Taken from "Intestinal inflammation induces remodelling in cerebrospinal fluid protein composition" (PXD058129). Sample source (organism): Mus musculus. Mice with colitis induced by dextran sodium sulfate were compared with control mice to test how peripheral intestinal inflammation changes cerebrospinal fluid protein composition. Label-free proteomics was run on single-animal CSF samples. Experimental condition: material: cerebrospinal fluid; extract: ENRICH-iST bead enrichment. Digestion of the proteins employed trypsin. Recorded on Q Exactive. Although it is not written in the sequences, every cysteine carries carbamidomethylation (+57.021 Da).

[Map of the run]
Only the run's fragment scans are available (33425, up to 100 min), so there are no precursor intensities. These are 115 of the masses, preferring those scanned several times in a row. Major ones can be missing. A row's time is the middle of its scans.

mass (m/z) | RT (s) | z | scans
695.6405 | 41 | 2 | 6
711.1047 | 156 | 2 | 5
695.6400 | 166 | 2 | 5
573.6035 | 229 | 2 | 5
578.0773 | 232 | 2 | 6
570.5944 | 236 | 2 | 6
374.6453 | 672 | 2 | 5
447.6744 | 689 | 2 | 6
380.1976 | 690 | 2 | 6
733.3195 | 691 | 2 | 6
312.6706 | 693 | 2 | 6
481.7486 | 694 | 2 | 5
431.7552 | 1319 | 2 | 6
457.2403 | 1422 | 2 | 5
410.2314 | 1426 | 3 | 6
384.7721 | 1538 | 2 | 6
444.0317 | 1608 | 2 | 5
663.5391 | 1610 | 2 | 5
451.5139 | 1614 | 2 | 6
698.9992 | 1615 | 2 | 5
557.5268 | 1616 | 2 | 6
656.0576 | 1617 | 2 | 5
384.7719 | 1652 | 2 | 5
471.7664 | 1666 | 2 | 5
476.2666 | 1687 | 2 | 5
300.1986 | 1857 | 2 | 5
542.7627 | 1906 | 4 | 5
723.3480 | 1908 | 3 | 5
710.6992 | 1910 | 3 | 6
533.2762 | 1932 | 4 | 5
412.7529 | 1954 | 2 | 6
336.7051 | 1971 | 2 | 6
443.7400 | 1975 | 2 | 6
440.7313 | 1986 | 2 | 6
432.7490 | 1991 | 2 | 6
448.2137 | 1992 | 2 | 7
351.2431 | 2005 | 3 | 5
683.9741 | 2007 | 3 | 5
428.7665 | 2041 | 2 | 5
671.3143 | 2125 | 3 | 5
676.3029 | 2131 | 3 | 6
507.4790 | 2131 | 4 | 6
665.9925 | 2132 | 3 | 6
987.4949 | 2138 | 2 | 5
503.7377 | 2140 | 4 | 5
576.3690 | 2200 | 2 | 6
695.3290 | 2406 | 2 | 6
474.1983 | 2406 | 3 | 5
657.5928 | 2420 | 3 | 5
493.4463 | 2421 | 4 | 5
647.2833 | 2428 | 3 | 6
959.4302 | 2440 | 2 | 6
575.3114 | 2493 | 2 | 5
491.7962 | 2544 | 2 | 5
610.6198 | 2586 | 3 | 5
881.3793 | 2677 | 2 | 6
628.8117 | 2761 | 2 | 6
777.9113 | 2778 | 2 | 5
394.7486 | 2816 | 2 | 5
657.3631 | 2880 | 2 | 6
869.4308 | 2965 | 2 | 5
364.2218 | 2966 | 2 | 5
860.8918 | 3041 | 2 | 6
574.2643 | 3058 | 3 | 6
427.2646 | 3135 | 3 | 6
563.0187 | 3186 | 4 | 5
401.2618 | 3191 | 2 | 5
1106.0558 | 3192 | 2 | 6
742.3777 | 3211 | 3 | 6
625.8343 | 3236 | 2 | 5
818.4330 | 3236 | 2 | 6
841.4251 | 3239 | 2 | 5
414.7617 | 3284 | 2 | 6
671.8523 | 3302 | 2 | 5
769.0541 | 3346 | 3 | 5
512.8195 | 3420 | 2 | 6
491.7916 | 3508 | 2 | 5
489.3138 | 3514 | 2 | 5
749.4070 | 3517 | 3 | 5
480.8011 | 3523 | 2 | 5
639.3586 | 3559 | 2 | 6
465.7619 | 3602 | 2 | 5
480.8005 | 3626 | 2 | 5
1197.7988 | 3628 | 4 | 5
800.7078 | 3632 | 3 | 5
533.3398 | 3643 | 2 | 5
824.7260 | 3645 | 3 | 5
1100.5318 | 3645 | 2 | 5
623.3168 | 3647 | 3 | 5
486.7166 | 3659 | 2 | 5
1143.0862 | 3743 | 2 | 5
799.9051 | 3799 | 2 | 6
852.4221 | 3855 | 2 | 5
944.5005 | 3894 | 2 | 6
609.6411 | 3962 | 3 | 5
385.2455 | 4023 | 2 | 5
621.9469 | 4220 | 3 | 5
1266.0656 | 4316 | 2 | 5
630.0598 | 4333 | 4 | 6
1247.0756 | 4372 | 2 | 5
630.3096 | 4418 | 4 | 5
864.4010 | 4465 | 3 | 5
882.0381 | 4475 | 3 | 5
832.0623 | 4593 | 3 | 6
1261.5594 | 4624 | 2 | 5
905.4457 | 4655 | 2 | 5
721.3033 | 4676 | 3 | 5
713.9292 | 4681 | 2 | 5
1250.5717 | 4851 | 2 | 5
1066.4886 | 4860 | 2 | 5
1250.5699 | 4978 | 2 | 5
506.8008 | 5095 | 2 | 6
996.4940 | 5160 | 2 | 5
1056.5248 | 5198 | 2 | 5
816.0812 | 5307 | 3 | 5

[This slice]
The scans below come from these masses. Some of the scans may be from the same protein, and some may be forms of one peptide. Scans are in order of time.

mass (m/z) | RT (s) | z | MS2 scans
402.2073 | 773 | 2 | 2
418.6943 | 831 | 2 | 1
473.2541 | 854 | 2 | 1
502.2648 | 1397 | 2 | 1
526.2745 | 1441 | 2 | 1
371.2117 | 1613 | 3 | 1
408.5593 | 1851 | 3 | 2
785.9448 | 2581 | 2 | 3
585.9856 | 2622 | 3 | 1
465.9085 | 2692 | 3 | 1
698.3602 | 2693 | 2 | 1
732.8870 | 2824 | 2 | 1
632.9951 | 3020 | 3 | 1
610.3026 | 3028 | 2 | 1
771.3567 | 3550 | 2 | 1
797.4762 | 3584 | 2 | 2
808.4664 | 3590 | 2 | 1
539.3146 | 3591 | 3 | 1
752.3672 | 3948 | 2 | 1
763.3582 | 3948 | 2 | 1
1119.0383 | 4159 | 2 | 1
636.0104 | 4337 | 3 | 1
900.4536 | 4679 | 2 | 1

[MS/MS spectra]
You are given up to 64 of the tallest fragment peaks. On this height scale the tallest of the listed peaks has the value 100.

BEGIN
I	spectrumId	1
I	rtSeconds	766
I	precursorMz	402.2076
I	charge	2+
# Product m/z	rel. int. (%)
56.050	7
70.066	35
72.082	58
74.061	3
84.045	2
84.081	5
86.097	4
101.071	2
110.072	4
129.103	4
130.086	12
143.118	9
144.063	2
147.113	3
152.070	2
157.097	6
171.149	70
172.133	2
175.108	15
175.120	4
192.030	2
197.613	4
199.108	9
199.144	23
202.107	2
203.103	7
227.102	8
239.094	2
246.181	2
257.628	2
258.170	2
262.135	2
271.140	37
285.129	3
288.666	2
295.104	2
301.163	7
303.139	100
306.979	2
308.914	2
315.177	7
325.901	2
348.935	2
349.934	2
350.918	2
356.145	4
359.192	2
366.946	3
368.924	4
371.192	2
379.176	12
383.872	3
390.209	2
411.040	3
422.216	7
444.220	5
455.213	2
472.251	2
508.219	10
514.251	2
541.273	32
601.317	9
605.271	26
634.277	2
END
What each peak is:
mz,ion
70.066,imm P
72.082,imm V
84.045,imm E-H2O
171.149,a2
175.120,y1
199.108,PE-CO internal
199.144,b2
227.102,PE internal
271.140,y5-CH4SO++
303.139,y5++
315.177,y3-CH4SO
379.176,y3
444.220,y4-CH4SO
508.219,y4
541.273,y5-CH4SO
605.271,y5
Peptide call: VVPEGM[+15.9949]R
Conf.: leaning
Competing matches: -
Source protein: Complement C3 (C3, P01027), if the peptide is right

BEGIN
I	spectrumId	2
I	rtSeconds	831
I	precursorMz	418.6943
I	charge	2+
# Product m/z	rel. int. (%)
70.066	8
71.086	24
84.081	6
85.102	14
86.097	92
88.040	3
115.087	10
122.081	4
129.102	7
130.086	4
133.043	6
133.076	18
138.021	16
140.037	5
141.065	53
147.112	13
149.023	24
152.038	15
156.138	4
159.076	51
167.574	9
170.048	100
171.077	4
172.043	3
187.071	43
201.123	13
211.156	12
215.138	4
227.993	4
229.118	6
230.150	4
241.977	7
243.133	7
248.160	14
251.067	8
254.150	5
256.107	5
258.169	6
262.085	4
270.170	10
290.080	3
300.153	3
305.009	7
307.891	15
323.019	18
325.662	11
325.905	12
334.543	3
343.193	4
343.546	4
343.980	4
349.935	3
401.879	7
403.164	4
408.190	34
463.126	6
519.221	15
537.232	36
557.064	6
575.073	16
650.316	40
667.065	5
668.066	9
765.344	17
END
What each peak is:
mz,ion
84.081,imm K-NH3
86.097,imm L/I
88.040,imm D
129.102,y1-H2O
130.086,y1-NH3
133.043,imm C(cam)
147.112,y1
159.076,a2
187.071,b2
201.123,DL-CO internal
215.138,LE-CO internal
229.118,DL internal
230.150,y2-H2O
243.133,LE internal
248.160,y2
262.085,CT internal
290.080,EC internal
300.153,b3
325.662,y5++
403.164,LEC internal
408.190,y3
519.221,y4-H2O
537.232,y4
650.316,y5
765.344,y6
Peptide call: ADLECTK
Conf.: confident
Competing matches: -
Source protein: Complement C3 (C3, P01027)

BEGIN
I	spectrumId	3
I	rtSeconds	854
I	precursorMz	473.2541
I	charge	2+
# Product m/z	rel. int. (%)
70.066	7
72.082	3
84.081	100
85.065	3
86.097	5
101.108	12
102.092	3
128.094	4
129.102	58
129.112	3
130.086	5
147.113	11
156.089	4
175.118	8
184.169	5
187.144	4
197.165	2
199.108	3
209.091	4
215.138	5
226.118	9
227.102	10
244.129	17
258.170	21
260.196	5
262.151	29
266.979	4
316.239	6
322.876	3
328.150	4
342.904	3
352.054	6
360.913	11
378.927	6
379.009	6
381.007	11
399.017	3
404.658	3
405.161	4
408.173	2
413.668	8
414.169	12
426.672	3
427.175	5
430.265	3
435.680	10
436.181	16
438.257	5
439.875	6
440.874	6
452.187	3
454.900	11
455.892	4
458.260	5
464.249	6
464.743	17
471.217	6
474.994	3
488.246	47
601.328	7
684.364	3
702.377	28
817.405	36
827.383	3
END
What each peak is:
mz,ion
70.066,imm P
84.081,imm K-NH3
86.097,imm L/I
101.108,a1
129.112,imm R
175.118,y1
226.118,b2-H2O
227.102,b2-NH3
244.129,b2
262.151,y2
328.150,b3-NH3
430.265,a4
458.260,b4
464.249,precursor-H2O++
464.743,precursor-NH3++
471.217,y4-NH3
488.246,y4
601.328,y5
702.377,y6
817.405,y7
Peptide call: KDTLPESR
Conf.: confident
Competing matches: -
Source protein: Complement C3 (C3, P01027)

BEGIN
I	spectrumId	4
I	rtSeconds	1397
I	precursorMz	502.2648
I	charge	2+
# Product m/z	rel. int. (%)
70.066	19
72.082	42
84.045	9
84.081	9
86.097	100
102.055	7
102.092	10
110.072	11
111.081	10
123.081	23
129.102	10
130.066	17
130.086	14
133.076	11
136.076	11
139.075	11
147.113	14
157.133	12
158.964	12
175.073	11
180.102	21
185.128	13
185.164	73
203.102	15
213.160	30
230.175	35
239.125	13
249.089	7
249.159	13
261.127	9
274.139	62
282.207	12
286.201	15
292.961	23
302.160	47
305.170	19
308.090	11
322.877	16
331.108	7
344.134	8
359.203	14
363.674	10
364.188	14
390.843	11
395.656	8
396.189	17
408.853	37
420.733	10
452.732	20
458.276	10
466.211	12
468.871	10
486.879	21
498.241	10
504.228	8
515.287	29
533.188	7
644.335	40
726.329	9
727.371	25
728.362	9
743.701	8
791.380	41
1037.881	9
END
What each peak is:
mz,ion
70.066,imm P
72.082,imm V
84.045,imm E-H2O
86.097,imm L/I
102.055,imm E
185.164,a2
203.102,y2
213.160,b2
359.203,y3
364.188,y7-CH4SO++
396.189,y7++
420.733,y8-CH4SO++
452.732,y8++
458.276,y4
515.287,y5
644.335,y6
727.371,y7-CH4SO
791.380,y7
Peptide call: VLM[+15.9949]EGVRPS
Conf.: confident
Competing matches: -
Source protein: Complement C3 (C3, P01027)

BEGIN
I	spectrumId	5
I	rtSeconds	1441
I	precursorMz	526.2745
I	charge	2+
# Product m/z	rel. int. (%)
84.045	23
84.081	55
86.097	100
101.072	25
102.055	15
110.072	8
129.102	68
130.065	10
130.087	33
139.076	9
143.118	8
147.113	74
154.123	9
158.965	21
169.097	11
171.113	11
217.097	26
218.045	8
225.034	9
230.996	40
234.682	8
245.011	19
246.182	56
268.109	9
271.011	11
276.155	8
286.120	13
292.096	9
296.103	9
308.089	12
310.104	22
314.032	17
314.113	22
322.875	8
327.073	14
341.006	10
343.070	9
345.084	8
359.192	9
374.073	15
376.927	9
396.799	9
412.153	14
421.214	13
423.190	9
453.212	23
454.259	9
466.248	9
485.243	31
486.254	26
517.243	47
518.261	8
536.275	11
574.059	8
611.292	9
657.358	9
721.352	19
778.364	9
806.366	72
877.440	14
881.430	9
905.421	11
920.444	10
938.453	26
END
What each peak is:
mz,ion
84.045,imm E-H2O
84.081,imm K-NH3
86.097,imm L/I
101.072,imm Q
102.055,imm E
129.102,y1-H2O
130.087,y1-NH3
143.118,a2
147.113,y1
171.113,b2
246.182,y2
806.366,b7
881.430,y7
920.444,y8-H2O
938.453,y8
Peptide call: IGQQEVEVK, carrying a sodium ion in place of a proton (+21.982 Da) at an undetermined site
Conf.: fairly confident
Competing matches: -
Source protein: Complement C3 (C3, P01027)

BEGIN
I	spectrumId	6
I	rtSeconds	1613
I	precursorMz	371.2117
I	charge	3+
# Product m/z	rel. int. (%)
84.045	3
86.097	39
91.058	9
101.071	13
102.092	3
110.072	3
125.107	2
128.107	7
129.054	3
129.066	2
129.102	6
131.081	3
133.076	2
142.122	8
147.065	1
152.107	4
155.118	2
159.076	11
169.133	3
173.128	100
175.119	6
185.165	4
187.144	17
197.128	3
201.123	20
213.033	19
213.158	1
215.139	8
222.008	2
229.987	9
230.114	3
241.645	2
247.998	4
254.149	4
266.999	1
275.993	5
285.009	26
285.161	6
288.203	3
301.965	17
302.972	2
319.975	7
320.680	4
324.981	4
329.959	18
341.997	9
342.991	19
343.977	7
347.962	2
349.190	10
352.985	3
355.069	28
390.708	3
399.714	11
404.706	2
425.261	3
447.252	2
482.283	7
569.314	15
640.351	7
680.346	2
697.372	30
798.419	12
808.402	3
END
What each peak is:
mz,ion
86.097,imm L/I
101.071,GA-CO internal
110.072,imm H
129.066,GA internal
131.081,TG-CO internal
159.076,TG internal
173.128,a2
175.119,y1
185.165,VL-CO internal
187.144,LT-CO internal
197.128,LT-H2O internal
201.123,b2
213.158,VL internal
215.139,LT internal
230.114,TGA internal
241.645,y4++
285.161,y5++
288.203,y2
320.680,y6++
349.190,y7++
390.708,y8-H2O++
399.714,y8++
425.261,y3
447.252,y9-H2O++
482.283,y4
569.314,y5
640.351,y6
680.346,y7-NH3
697.372,y7
798.419,y8
Peptide call: TVLTGASGHLR
Conf.: confident
Competing matches: -
Source protein: Complement C3 (C3, P01027)

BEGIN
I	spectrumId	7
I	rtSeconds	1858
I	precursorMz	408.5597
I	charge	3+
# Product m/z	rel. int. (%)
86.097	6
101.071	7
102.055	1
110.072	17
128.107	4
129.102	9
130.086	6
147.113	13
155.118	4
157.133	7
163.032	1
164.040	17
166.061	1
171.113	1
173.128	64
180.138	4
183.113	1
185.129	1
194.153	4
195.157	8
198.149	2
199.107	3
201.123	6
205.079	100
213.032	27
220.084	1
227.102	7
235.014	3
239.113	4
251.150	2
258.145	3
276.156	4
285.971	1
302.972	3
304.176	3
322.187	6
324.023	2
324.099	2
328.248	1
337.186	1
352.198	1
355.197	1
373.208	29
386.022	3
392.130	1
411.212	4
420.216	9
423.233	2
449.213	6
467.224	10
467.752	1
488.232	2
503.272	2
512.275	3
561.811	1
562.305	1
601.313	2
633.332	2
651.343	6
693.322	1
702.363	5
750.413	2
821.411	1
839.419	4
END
What each peak is:
mz,ion
86.097,imm L/I
102.055,imm E
110.072,imm H
129.102,y1-H2O
130.086,y1-NH3
147.113,y1
157.133,AI-CO internal
171.113,VA internal
173.128,a2
183.113,b2-H2O
185.129,AI internal
199.107,PE-CO internal
201.123,b2
227.102,PE internal
239.113,HT internal
251.150,IH internal
258.145,y2-H2O
276.156,y2
322.187,AIH internal
352.198,IHT internal
355.197,y3-H2O
373.208,y3
411.212,y7-H2O++
420.216,y7++
423.233,AIHT internal
467.224,HTLD internal
467.752,y8-H2O++
488.232,y4
503.272,y9-H2O++
512.275,y9++
561.811,y10++
601.313,y5
702.363,y6
821.411,y7-H2O
839.419,y7
Peptide call: TVAIHTLDPEK
Conf.: confident
Competing matches: -
Source protein: Complement C3 (C3, P01027)

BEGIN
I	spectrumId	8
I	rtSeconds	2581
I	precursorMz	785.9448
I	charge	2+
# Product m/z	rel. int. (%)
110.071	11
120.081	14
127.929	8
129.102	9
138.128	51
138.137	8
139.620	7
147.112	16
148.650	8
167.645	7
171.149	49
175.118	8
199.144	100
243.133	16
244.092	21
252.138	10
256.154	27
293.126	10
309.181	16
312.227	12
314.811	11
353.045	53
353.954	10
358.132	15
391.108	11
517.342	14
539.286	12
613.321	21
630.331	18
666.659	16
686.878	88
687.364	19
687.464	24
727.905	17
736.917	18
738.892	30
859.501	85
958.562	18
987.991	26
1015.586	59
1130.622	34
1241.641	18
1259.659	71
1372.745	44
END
What each peak is:
mz,ion
129.102,y1-H2O
147.112,y1
171.149,a2
199.144,b2
243.133,IE internal
244.092,GDA internal
312.227,b3
517.342,y4
613.321,b6
630.331,y12++
686.878,y13++
687.464,y6
727.905,y14-NH3++
859.501,y8
958.562,y9
1015.586,y10
1130.622,y11
1241.641,y12-H2O
1259.659,y12
1372.745,y13
Peptide call: VVIEDGVGDAVLTRK
Conf.: confident
Competing matches: -
Source protein: Complement C3 (C3, P01027)

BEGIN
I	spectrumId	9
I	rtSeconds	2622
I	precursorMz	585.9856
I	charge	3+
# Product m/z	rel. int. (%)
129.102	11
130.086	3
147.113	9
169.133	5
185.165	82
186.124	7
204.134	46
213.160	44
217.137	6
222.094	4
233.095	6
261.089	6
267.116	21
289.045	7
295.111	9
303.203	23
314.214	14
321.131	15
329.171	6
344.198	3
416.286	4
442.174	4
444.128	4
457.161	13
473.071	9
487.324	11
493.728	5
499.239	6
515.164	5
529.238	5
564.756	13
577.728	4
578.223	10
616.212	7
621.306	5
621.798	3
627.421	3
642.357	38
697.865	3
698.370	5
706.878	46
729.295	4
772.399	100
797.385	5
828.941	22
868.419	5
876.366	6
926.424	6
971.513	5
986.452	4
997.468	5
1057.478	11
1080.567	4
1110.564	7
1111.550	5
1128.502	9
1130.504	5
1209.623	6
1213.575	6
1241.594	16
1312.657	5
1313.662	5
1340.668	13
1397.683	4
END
Relative to scan 4, the neutral mass is about 752.42 Da heavier. Shared peaks include scan 4's b2. Shifted by that mass, divided by the ion's charge: scan 4's y7++ to 772.399 (y15++ here), y8++ to 828.941 (y16++ here).
What each peak is:
mz,ion
129.102,y1-H2O
130.086,y1-NH3
147.113,y1
185.165,a2
186.124,y2-H2O
204.134,y2
213.160,b2
233.095,ME-CO internal
261.089,ME internal
303.203,y3
344.198,b3
416.286,y4
487.324,y5
642.357,y13++
698.370,y14-NH3++
706.878,y14++
772.399,y15++
828.941,y16++
971.513,y10
1340.668,b13
Peptide call: VLMEGVRPSNADALVGK
Conf.: confident
Competing matches: -
Source protein: Complement C3 (C3, P01027)

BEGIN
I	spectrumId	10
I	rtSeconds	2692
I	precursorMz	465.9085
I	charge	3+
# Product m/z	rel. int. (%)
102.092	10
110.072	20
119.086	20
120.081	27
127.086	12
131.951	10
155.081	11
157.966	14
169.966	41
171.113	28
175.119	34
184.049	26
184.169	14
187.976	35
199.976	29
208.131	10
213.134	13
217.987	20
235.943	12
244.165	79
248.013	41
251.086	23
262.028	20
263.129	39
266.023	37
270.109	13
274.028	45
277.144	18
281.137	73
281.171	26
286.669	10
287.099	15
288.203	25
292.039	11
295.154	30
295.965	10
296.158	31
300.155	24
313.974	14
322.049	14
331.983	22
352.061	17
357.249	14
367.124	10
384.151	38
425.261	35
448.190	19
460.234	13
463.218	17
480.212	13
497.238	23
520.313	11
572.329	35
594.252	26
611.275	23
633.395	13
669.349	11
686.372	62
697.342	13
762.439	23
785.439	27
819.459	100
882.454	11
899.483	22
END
What each peak is:
mz,ion
110.072,imm H
120.081,imm F
127.086,a2
155.081,b2
175.119,y1
213.134,y3++
270.109,b3
286.669,y4++
287.099,GDN internal
288.203,y2
367.124,b4-NH3
384.151,b4
425.261,y3
460.234,precursor-NH3+++
480.212,b5-NH3
497.238,b5
572.329,y4
594.252,b6-NH3
611.275,b6
669.349,y5-NH3
686.372,y5
785.439,y6
882.454,y7-NH3
899.483,y7
Peptide call: PGDNLNVNFHLR
Conf.: confident
Competing matches: -
Source protein: Complement C3 (C3, P01027)

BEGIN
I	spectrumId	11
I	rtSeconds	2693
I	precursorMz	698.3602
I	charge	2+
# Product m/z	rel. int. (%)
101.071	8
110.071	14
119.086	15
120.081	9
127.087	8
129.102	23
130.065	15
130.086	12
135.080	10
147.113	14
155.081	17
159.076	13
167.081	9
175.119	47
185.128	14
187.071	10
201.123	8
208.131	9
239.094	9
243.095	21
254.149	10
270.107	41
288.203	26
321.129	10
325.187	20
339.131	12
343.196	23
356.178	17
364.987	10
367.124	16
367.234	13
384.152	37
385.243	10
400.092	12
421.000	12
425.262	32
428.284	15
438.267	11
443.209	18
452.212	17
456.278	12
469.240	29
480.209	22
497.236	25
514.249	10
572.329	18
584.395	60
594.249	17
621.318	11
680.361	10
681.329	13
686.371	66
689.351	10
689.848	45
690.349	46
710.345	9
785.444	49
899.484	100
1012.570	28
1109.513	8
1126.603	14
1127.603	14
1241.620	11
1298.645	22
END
Same neutral mass as scan 10, at another charge and at about the same time. Recurring here: scan 10's b5, y1, y2, y3, y4, y5, y6 and y7.
What each peak is:
mz,ion
110.071,imm H
120.081,imm F
127.087,a2
155.081,b2
175.119,y1
270.107,b3
288.203,y2
367.124,b4-NH3
384.152,b4
425.262,y3
469.240,a5
480.209,b5-NH3
497.236,b5
572.329,y4
594.249,b6-NH3
621.318,y10++
686.371,y5
689.351,precursor-H2O++
689.848,precursor-NH3++
690.349,precursor-NH3++ isotope
710.345,b7
785.444,y6
899.484,y7
1012.570,y8
1126.603,y9
1127.603,y9 isotope
1241.620,y10
1298.645,y11
Peptide call: PGDNLNVNFHLR
Conf.: confident
Competing matches: -
Source protein: Complement C3 (C3, P01027)

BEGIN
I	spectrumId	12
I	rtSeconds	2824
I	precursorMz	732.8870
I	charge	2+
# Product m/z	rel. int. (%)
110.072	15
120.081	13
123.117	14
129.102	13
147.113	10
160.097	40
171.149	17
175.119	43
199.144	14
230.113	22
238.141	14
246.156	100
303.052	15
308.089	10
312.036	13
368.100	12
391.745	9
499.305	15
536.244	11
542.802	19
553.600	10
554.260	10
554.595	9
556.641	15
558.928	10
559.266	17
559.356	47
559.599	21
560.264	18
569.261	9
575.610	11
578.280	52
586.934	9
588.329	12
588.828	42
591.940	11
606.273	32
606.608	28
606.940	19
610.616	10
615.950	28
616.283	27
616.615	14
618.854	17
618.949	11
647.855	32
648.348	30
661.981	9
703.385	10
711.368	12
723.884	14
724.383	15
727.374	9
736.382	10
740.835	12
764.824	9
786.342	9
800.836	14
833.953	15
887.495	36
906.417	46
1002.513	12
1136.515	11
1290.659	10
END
What each peak is:
mz,ion
171.149,a2
175.119,y1
199.144,b2
559.356,y5
560.264,b5-H2O
578.280,b5
723.884,precursor-H2O++
724.383,precursor-H2O++ isotope
887.495,y9
906.417,b9
1002.513,y10
1136.515,y11-NH3
1290.659,b13
Peptide call: VVIEDGVGDAVLTR and a sodium ion in place of a proton (+21.982 Da), position not fixed by the fragments
Conf.: tentative
Competing matches: -
Source protein: Complement C3 (C3, P01027), if the peptide is right

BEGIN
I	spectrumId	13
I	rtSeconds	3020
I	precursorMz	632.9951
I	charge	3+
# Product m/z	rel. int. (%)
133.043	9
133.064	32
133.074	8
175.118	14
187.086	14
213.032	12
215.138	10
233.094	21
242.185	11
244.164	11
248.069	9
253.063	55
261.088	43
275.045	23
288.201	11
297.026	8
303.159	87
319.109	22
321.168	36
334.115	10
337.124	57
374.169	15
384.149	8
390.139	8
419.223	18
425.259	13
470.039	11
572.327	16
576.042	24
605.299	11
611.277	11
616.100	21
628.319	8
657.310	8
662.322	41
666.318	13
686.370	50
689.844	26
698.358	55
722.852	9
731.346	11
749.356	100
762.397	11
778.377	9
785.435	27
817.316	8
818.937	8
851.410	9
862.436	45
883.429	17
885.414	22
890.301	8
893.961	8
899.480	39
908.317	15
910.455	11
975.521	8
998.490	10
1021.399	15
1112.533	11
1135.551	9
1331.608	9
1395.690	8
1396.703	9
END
Against scan 11, this peptide measures about 501.26 Da heavier. The peaks in common include that scan's y1, y2, y3, y4, y5, y6 and y7. Moved by the same mass: scan 11's b4 to 885.414 (b8 here), b5 to 998.490 (b9 here).
What each peak is:
mz,ion
175.118,y1
233.094,a2
261.088,b2
288.201,y2
374.169,b3
384.149,PGDN internal
425.259,y3
572.327,y4
611.277,PGDNLN internal
686.370,y5
689.844,y12-NH3++
698.358,y12++
762.397,y13++
785.435,y6
818.937,y14++
885.414,b8
899.480,y7
998.490,b9
1112.533,b10
1395.690,y12
1396.703,y12 isotope
Peptide call: MELKPGDNLNVNFHLR
Conf.: confident
Competing matches: -
Source protein: Complement C3 (C3, P01027)

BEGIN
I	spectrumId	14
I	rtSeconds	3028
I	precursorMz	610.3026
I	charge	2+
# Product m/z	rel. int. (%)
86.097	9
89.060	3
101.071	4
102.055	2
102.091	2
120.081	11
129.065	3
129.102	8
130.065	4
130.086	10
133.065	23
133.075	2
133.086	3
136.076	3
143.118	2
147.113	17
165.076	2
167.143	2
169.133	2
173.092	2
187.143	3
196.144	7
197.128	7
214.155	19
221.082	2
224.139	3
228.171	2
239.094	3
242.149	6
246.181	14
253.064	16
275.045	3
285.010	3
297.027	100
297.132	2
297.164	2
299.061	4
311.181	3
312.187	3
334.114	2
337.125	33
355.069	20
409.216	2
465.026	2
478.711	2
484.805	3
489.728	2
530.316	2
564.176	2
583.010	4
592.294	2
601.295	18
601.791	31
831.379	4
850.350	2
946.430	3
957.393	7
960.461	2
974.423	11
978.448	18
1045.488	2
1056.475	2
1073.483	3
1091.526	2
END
What each peak is:
mz,ion
86.097,imm L/I
101.071,a1
102.055,imm E
120.081,imm F
129.102,y1-H2O
130.086,y1-NH3
147.113,y1
214.155,a2
224.139,b2-H2O
228.171,y2-H2O
242.149,b2
246.181,y2
489.728,y8++
601.295,precursor-H2O++
601.791,precursor-NH3++
831.379,y7
957.393,b8-NH3
974.423,b8
978.448,y8
1045.488,a9
1056.475,b9-NH3
1073.483,b9
1091.526,y9
Peptide call: QIFSAEFEVK with a sodium ion in place of a proton (+21.982 Da) (unlocalised)
Conf.: fairly confident
Competing matches: -
Source protein: Complement C3 (C3, P01027)

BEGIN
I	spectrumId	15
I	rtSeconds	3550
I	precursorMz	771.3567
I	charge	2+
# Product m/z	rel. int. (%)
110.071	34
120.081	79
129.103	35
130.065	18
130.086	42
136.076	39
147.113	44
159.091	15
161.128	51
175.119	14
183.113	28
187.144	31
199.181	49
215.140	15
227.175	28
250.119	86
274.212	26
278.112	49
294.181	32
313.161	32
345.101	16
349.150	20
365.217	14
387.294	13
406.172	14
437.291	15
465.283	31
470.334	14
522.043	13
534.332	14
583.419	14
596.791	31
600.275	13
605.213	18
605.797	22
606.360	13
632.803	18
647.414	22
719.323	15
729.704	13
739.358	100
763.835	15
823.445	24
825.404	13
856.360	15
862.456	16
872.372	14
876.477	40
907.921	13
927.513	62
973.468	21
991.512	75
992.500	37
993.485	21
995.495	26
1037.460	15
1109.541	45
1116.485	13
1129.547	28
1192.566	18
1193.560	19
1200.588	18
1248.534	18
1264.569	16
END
What each peak is:
mz,ion
120.081,imm F
129.103,y1-H2O
130.086,y1-NH3
136.076,imm Y
147.113,y1
250.119,a2
278.112,b2
294.181,y2
349.150,b3
365.217,y3
406.172,b4
606.360,y6
632.803,y12++
739.358,precursor-CH4SO++
973.468,y9-CH4SO
1193.560,y11
1248.534,b12
Peptide call: NYAGVFM[+15.9949]DAGLAFK, carrying a sodium ion in place of a proton (+21.982 Da) at an undetermined site
Conf.: fairly confident
Competing matches: -
Source protein: Complement C3 (C3, P01027)

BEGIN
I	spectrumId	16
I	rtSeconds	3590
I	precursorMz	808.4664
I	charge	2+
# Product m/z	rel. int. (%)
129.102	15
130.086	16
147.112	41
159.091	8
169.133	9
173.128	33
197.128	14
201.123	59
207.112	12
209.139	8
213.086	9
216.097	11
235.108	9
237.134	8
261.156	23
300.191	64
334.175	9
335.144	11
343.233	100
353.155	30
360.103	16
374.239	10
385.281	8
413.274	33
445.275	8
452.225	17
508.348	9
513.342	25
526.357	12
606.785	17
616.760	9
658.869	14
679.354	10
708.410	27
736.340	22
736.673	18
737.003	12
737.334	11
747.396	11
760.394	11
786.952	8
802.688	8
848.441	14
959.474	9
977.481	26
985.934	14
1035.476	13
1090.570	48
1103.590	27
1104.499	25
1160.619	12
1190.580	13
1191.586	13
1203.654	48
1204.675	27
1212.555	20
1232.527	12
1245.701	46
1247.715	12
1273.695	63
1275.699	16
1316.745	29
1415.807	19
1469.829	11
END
What each peak is:
mz,ion
129.102,y1-H2O
130.086,y1-NH3
147.112,y1
169.133,PV-CO internal
173.128,a2
197.128,PV internal
201.123,b2
300.191,b3
343.233,y3
385.281,a4
413.274,b4
508.348,b5-H2O
513.342,y5
526.357,b5
658.869,y12++
708.410,y13++
747.396,y7
848.441,y8
959.474,y9-H2O
977.481,y9
1090.570,y10
1103.590,b10
1160.619,b11
1203.654,y11
1245.701,a12
1273.695,b12
1316.745,y12
1415.807,y13
1469.829,b14
Peptide call: TVVILIETPDGIPVK and a sodium ion in place of a proton (+21.982 Da), position not fixed by the fragments
Conf.: fairly confident
Competing matches: -
Source protein: Complement C3 (C3, P01027)

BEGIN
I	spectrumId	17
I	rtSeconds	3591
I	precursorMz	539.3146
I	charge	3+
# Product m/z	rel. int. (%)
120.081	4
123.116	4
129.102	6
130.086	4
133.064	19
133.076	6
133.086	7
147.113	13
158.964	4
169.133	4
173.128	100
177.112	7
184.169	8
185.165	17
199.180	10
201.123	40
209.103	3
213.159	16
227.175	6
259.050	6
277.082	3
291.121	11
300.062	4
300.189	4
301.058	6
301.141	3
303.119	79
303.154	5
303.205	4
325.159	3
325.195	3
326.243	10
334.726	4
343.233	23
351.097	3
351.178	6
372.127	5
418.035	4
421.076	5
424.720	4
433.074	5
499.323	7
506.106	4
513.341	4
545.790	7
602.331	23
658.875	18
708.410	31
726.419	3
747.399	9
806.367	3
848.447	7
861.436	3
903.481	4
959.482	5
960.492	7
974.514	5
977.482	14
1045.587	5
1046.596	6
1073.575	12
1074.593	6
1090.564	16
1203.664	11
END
The same neutral mass as scan 16, in a different charge state and at about the same time. Shared peaks include scan 16's y5, y7, y8, y9, y10, y11, y12++ and y13++.
What each peak is:
mz,ion
129.102,y1-H2O
130.086,y1-NH3
147.113,y1
173.128,a2
185.165,VI-CO internal
199.180,IL-CO internal
201.123,b2
213.159,VI internal
227.175,IL internal
300.189,b3
326.243,VIL internal
343.233,y3
513.341,y5
545.790,y10++
602.331,y11++
658.875,y12++
708.410,y13++
747.399,y7
848.447,y8
959.482,y9-H2O
977.482,y9
1090.564,y10
1203.664,y11
Peptide call: TVVILIETPDGIPVK plus a sodium ion in place of a proton (+21.982 Da), site not determined
Conf.: fairly confident
Competing matches: -
Source protein: Complement C3 (C3, P01027)

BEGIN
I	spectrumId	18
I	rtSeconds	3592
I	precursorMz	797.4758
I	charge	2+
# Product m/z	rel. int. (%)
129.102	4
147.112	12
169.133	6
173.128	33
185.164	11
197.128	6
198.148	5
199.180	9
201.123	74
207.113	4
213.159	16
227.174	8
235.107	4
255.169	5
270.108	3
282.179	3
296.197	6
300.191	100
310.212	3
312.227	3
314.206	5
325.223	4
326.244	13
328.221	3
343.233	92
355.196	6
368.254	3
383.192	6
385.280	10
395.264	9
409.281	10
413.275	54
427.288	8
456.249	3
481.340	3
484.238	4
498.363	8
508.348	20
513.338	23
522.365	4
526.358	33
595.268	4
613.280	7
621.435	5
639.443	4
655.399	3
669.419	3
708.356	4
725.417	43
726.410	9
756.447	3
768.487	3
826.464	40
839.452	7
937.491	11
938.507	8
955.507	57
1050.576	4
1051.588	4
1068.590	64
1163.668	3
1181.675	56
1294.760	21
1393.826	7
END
Relative to scan 16, this peptide measures about 21.98 Da lighter. The peaks in common include scan 16's b2, b3, b4, b5, y1, y3 and y5. Moved by the same mass: scan 16's y7 to 725.417, y8 to 826.464, y9 to 955.507, y10 to 1068.590, y11 to 1181.675.
What each peak is:
mz,ion
129.102,y1-H2O
147.112,y1
169.133,PV-CO internal
173.128,a2
185.164,VI-CO internal
197.128,PV internal
199.180,IL-CO internal
201.123,b2
213.159,VI internal
227.174,IL internal
270.108,PDG internal
282.179,b3-H2O
300.191,b3
310.212,IPV internal
312.227,VVI internal
325.223,y3-H2O
326.244,VIL internal
343.233,y3
383.192,PDGI internal
385.280,a4
395.264,b4-H2O
413.275,b4
498.363,a5
508.348,b5-H2O
513.338,y5
526.358,b5
621.435,b6-H2O
639.443,b6
725.417,y7
768.487,b7
826.464,y8
937.491,y9-H2O
955.507,y9
1050.576,y10-H2O
1051.588,y10-H2O isotope
1068.590,y10
1163.668,y11-H2O
1181.675,y11
1294.760,y12
1393.826,y13
Peptide call: TVVILIETPDGIPVK
Conf.: confident
Competing matches: -
Source protein: Complement C3 (C3, P01027)

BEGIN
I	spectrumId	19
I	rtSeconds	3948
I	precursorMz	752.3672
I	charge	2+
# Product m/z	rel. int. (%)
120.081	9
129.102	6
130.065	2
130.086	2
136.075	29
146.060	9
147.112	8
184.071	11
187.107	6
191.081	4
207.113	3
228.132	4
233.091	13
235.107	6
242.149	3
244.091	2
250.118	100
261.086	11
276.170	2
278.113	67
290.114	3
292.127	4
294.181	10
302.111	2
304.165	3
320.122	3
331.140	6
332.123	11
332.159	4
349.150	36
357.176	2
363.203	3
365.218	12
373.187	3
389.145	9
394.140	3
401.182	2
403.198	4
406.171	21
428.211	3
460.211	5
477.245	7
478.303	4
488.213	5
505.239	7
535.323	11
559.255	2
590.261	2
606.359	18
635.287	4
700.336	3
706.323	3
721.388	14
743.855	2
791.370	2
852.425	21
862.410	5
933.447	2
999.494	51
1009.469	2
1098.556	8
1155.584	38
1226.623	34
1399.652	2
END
Against scan 15, the neutral mass is about 37.98 Da lighter. Shared peaks include scan 15's b2, b3, b4, y1, y2, y3 and y6. Moved by the same mass: that scan's y11 to 1155.584.
What each peak is:
mz,ion
120.081,imm F
129.102,y1-H2O
130.086,y1-NH3
136.075,imm Y
147.112,y1
207.113,YA-CO internal
228.132,AGV internal
235.107,YA internal
242.149,AGL internal
244.091,DAG internal
250.118,a2
261.086,b2-NH3
276.170,y2-H2O
278.113,b2
292.127,YAG internal
294.181,y2
304.165,GVF internal
331.140,b3-H2O
332.123,b3-NH3
349.150,b3
357.176,DAGL internal
365.218,y3
389.145,b4-NH3
394.140,FMD internal
406.171,b4
477.245,a5
478.303,y4
488.213,b5-NH3
505.239,b5
535.323,y5
606.359,y6
721.388,y7
743.855,precursor-NH3++
852.425,y8
999.494,y9
1098.556,y10
1155.584,y11
1226.623,y12
Peptide call: NYAGVFMDAGLAFK
Conf.: confident
Competing matches: -
Source protein: Complement C3 (C3, P01027)

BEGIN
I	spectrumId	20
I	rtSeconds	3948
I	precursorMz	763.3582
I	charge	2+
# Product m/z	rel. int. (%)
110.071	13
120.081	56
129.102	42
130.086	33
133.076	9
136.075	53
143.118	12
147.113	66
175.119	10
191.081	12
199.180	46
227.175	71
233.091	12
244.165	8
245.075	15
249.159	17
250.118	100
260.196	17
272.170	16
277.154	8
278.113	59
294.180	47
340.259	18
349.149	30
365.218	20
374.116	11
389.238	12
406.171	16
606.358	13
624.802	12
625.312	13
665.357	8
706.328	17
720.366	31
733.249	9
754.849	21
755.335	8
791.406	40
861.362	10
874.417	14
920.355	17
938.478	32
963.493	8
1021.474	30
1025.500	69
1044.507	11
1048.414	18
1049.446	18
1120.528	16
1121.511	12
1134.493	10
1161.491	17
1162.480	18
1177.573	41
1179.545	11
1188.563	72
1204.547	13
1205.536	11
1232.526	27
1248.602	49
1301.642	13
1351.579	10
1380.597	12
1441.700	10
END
Against scan 15, this peptide measures about 16.00 Da lighter. Recurring here: scan 15's b2, b3, b4, y1, y2, y3 and y6. Shifted by that mass, divided by the ion's charge: that scan's b12 to 1232.526, y11 to 1177.573, y12++ to 624.802.
What each peak is:
mz,ion
120.081,imm F
129.102,y1-H2O
130.086,y1-NH3
136.075,imm Y
147.113,y1
250.118,a2
277.154,y2-NH3
278.113,b2
294.180,y2
349.149,b3
365.218,y3
406.171,b4
606.358,y6
624.802,y12++
706.328,y13++
754.849,precursor-NH3++
874.417,y8
920.355,b8
1021.474,y9
1048.414,b10
1120.528,y10
1161.491,b11
1177.573,y11
1232.526,b12
1248.602,y12
Peptide call: NYAGVFMDAGLAFK + a sodium ion in place of a proton (+21.982 Da) (site open)
Conf.: fairly confident
Competing matches: -
Source protein: Complement C3 (C3, P01027)

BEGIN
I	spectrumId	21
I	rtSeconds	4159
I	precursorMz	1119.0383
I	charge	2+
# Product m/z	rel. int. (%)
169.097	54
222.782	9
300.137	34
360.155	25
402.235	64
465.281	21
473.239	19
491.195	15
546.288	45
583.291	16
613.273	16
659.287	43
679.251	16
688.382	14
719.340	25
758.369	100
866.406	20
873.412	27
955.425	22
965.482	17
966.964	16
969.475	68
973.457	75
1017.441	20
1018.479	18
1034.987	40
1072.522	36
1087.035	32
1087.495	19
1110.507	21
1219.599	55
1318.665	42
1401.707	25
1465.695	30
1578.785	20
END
What each peak is:
mz,ion
169.097,b2
300.137,b3
360.155,PFD internal
402.235,y4
473.239,PFDL internal
491.195,MPFD internal
546.288,y6
659.287,b6
719.340,PFDLM[+15.9949]V internal
758.369,y8
969.475,y18++
973.457,y10
1018.479,b9
1034.987,y19++
1072.522,y11
1087.035,precursor-CH4SO++
1110.507,precursor-NH3++
1219.599,y12
1318.665,y13
1401.707,y14-CH4SO
1465.695,y14
1578.785,y15
Peptide call: PAMPFDLM[+15.9949]VFVTNPDGSPASK
Conf.: confident
Competing matches: -
Source protein: Complement C3 (C3, P01027)

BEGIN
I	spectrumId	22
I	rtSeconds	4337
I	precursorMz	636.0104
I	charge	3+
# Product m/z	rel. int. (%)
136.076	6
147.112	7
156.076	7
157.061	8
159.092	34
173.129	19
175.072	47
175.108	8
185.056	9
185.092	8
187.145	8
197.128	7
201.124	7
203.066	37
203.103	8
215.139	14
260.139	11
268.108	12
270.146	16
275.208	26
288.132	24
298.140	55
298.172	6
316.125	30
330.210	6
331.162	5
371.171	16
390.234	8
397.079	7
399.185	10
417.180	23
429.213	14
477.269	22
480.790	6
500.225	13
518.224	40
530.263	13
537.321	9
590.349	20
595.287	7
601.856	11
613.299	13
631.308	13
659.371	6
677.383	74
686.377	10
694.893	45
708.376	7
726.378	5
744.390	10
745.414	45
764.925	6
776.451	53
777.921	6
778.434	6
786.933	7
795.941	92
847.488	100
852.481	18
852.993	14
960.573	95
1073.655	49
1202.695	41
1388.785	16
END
What each peak is:
mz,ion
147.112,y1
159.092,imm W
173.129,SI-CO internal
175.072,a2
175.108,TT-CO internal
185.056,b2-H2O
185.092,TT-H2O internal
187.145,IT-CO internal
197.128,IT-H2O internal
201.124,SI internal
203.066,b2
203.103,TT internal
215.139,IT internal
260.139,TW-CO internal
275.208,y2
288.132,TW internal
298.140,b3-H2O
331.162,SDK internal
390.234,y3
399.185,b4-H2O
417.180,TWE internal
429.213,WEI internal
477.269,y4
480.790,y9++
518.224,TTWE internal
530.263,TWEI internal
590.349,y5
601.856,y11++
659.371,y6-H2O
677.383,y6
686.377,y12-NH3++
694.893,y12++
745.414,y13++
776.451,y7
786.933,y14-H2O++
795.941,y14++
847.488,y8
852.481,y15++
960.573,y9
1073.655,y10
1202.695,y11
1388.785,y12
Peptide call: DSITTWEILAVSLSDKK
Conf.: confident
Competing matches: -
Source protein: Complement C3 (C3, P01027)

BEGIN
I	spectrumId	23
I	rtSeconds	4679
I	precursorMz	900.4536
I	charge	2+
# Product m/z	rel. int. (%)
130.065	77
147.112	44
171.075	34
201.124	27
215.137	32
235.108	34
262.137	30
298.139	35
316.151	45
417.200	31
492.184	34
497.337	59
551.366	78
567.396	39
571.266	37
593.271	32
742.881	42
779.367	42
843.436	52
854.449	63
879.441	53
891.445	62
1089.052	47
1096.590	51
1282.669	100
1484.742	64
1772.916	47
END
What each peak is:
mz,ion
147.112,y1
201.124,SI internal
215.137,IT internal
298.139,b3-H2O
316.151,b3
417.200,b4
571.266,y5
742.881,y13++
854.449,y8
891.445,precursor-H2O++
1096.590,y10
1282.669,y11
1484.742,y13
Peptide call: DSITTWEILAVSLSDK plus a sodium ion in place of a proton (+21.982 Da), site not determined
Conf.: tentative
Competing matches: -
Source protein: Complement C3 (C3, P01027), if the peptide is right

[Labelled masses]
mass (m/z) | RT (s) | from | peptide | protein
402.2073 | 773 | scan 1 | VVPEGM[+15.9949]R (uncertain) | C3, if the peptide is right
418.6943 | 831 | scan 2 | ADLECTK | C3
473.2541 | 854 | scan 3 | KDTLPESR | C3
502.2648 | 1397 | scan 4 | VLM[+15.9949]EGVRPS | C3
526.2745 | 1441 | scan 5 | IGQQEVEVK with a sodium ion in place of a proton (+21.982 Da); the site is not settled | C3
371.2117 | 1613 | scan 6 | TVLTGASGHLR | C3
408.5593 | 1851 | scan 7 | TVAIHTLDPEK | C3
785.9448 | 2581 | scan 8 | VVIEDGVGDAVLTRK | C3
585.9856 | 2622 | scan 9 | VLMEGVRPSNADALVGK | C3
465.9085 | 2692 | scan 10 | PGDNLNVNFHLR | C3
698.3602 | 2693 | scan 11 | PGDNLNVNFHLR | C3
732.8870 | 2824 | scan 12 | VVIEDGVGDAVLTR plus a sodium ion in place of a proton (+21.982 Da), site not determined (only a guess) | C3, if the peptide is right
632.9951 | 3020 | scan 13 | MELKPGDNLNVNFHLR | C3
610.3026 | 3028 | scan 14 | QIFSAEFEVK and a sodium ion in place of a proton (+21.982 Da), position not fixed by the fragments | C3
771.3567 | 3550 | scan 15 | NYAGVFM[+15.9949]DAGLAFK and a sodium ion in place of a proton (+21.982 Da), position not fixed by the fragments | C3
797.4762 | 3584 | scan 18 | TVVILIETPDGIPVK | C3
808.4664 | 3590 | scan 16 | TVVILIETPDGIPVK + a sodium ion in place of a proton (+21.982 Da) (site open) | C3
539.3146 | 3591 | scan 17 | TVVILIETPDGIPVK + a sodium ion in place of a proton (+21.982 Da) (site open) | C3
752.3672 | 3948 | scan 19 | NYAGVFMDAGLAFK | C3
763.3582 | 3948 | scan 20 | NYAGVFMDAGLAFK, carrying a sodium ion in place of a proton (+21.982 Da) at an undetermined site | C3
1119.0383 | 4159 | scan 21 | PAMPFDLM[+15.9949]VFVTNPDGSPASK | C3
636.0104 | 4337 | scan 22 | DSITTWEILAVSLSDKK | C3
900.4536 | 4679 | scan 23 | DSITTWEILAVSLSDK and a sodium ion in place of a proton (+21.982 Da), position not fixed by the fragments (only a guess) | C3, if the peptide is right

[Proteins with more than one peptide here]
- Scans 2, 3, 4, 5, 6, 7, 8, 9, 10, 11, 13, 14, 15, 16, 17, 18, 19, 20, 21 and 22: 15 peptides of Complement C3 (C3, P01027). These scans cover residues 75-85, 163-177, 217-226, 292-323, 367-387, 428-435, 463-478, 633-646, 657-663, 797-813, 905-913 and 941-951 of its 1663 residues. Scans 1, 12 and 23 may belong here too.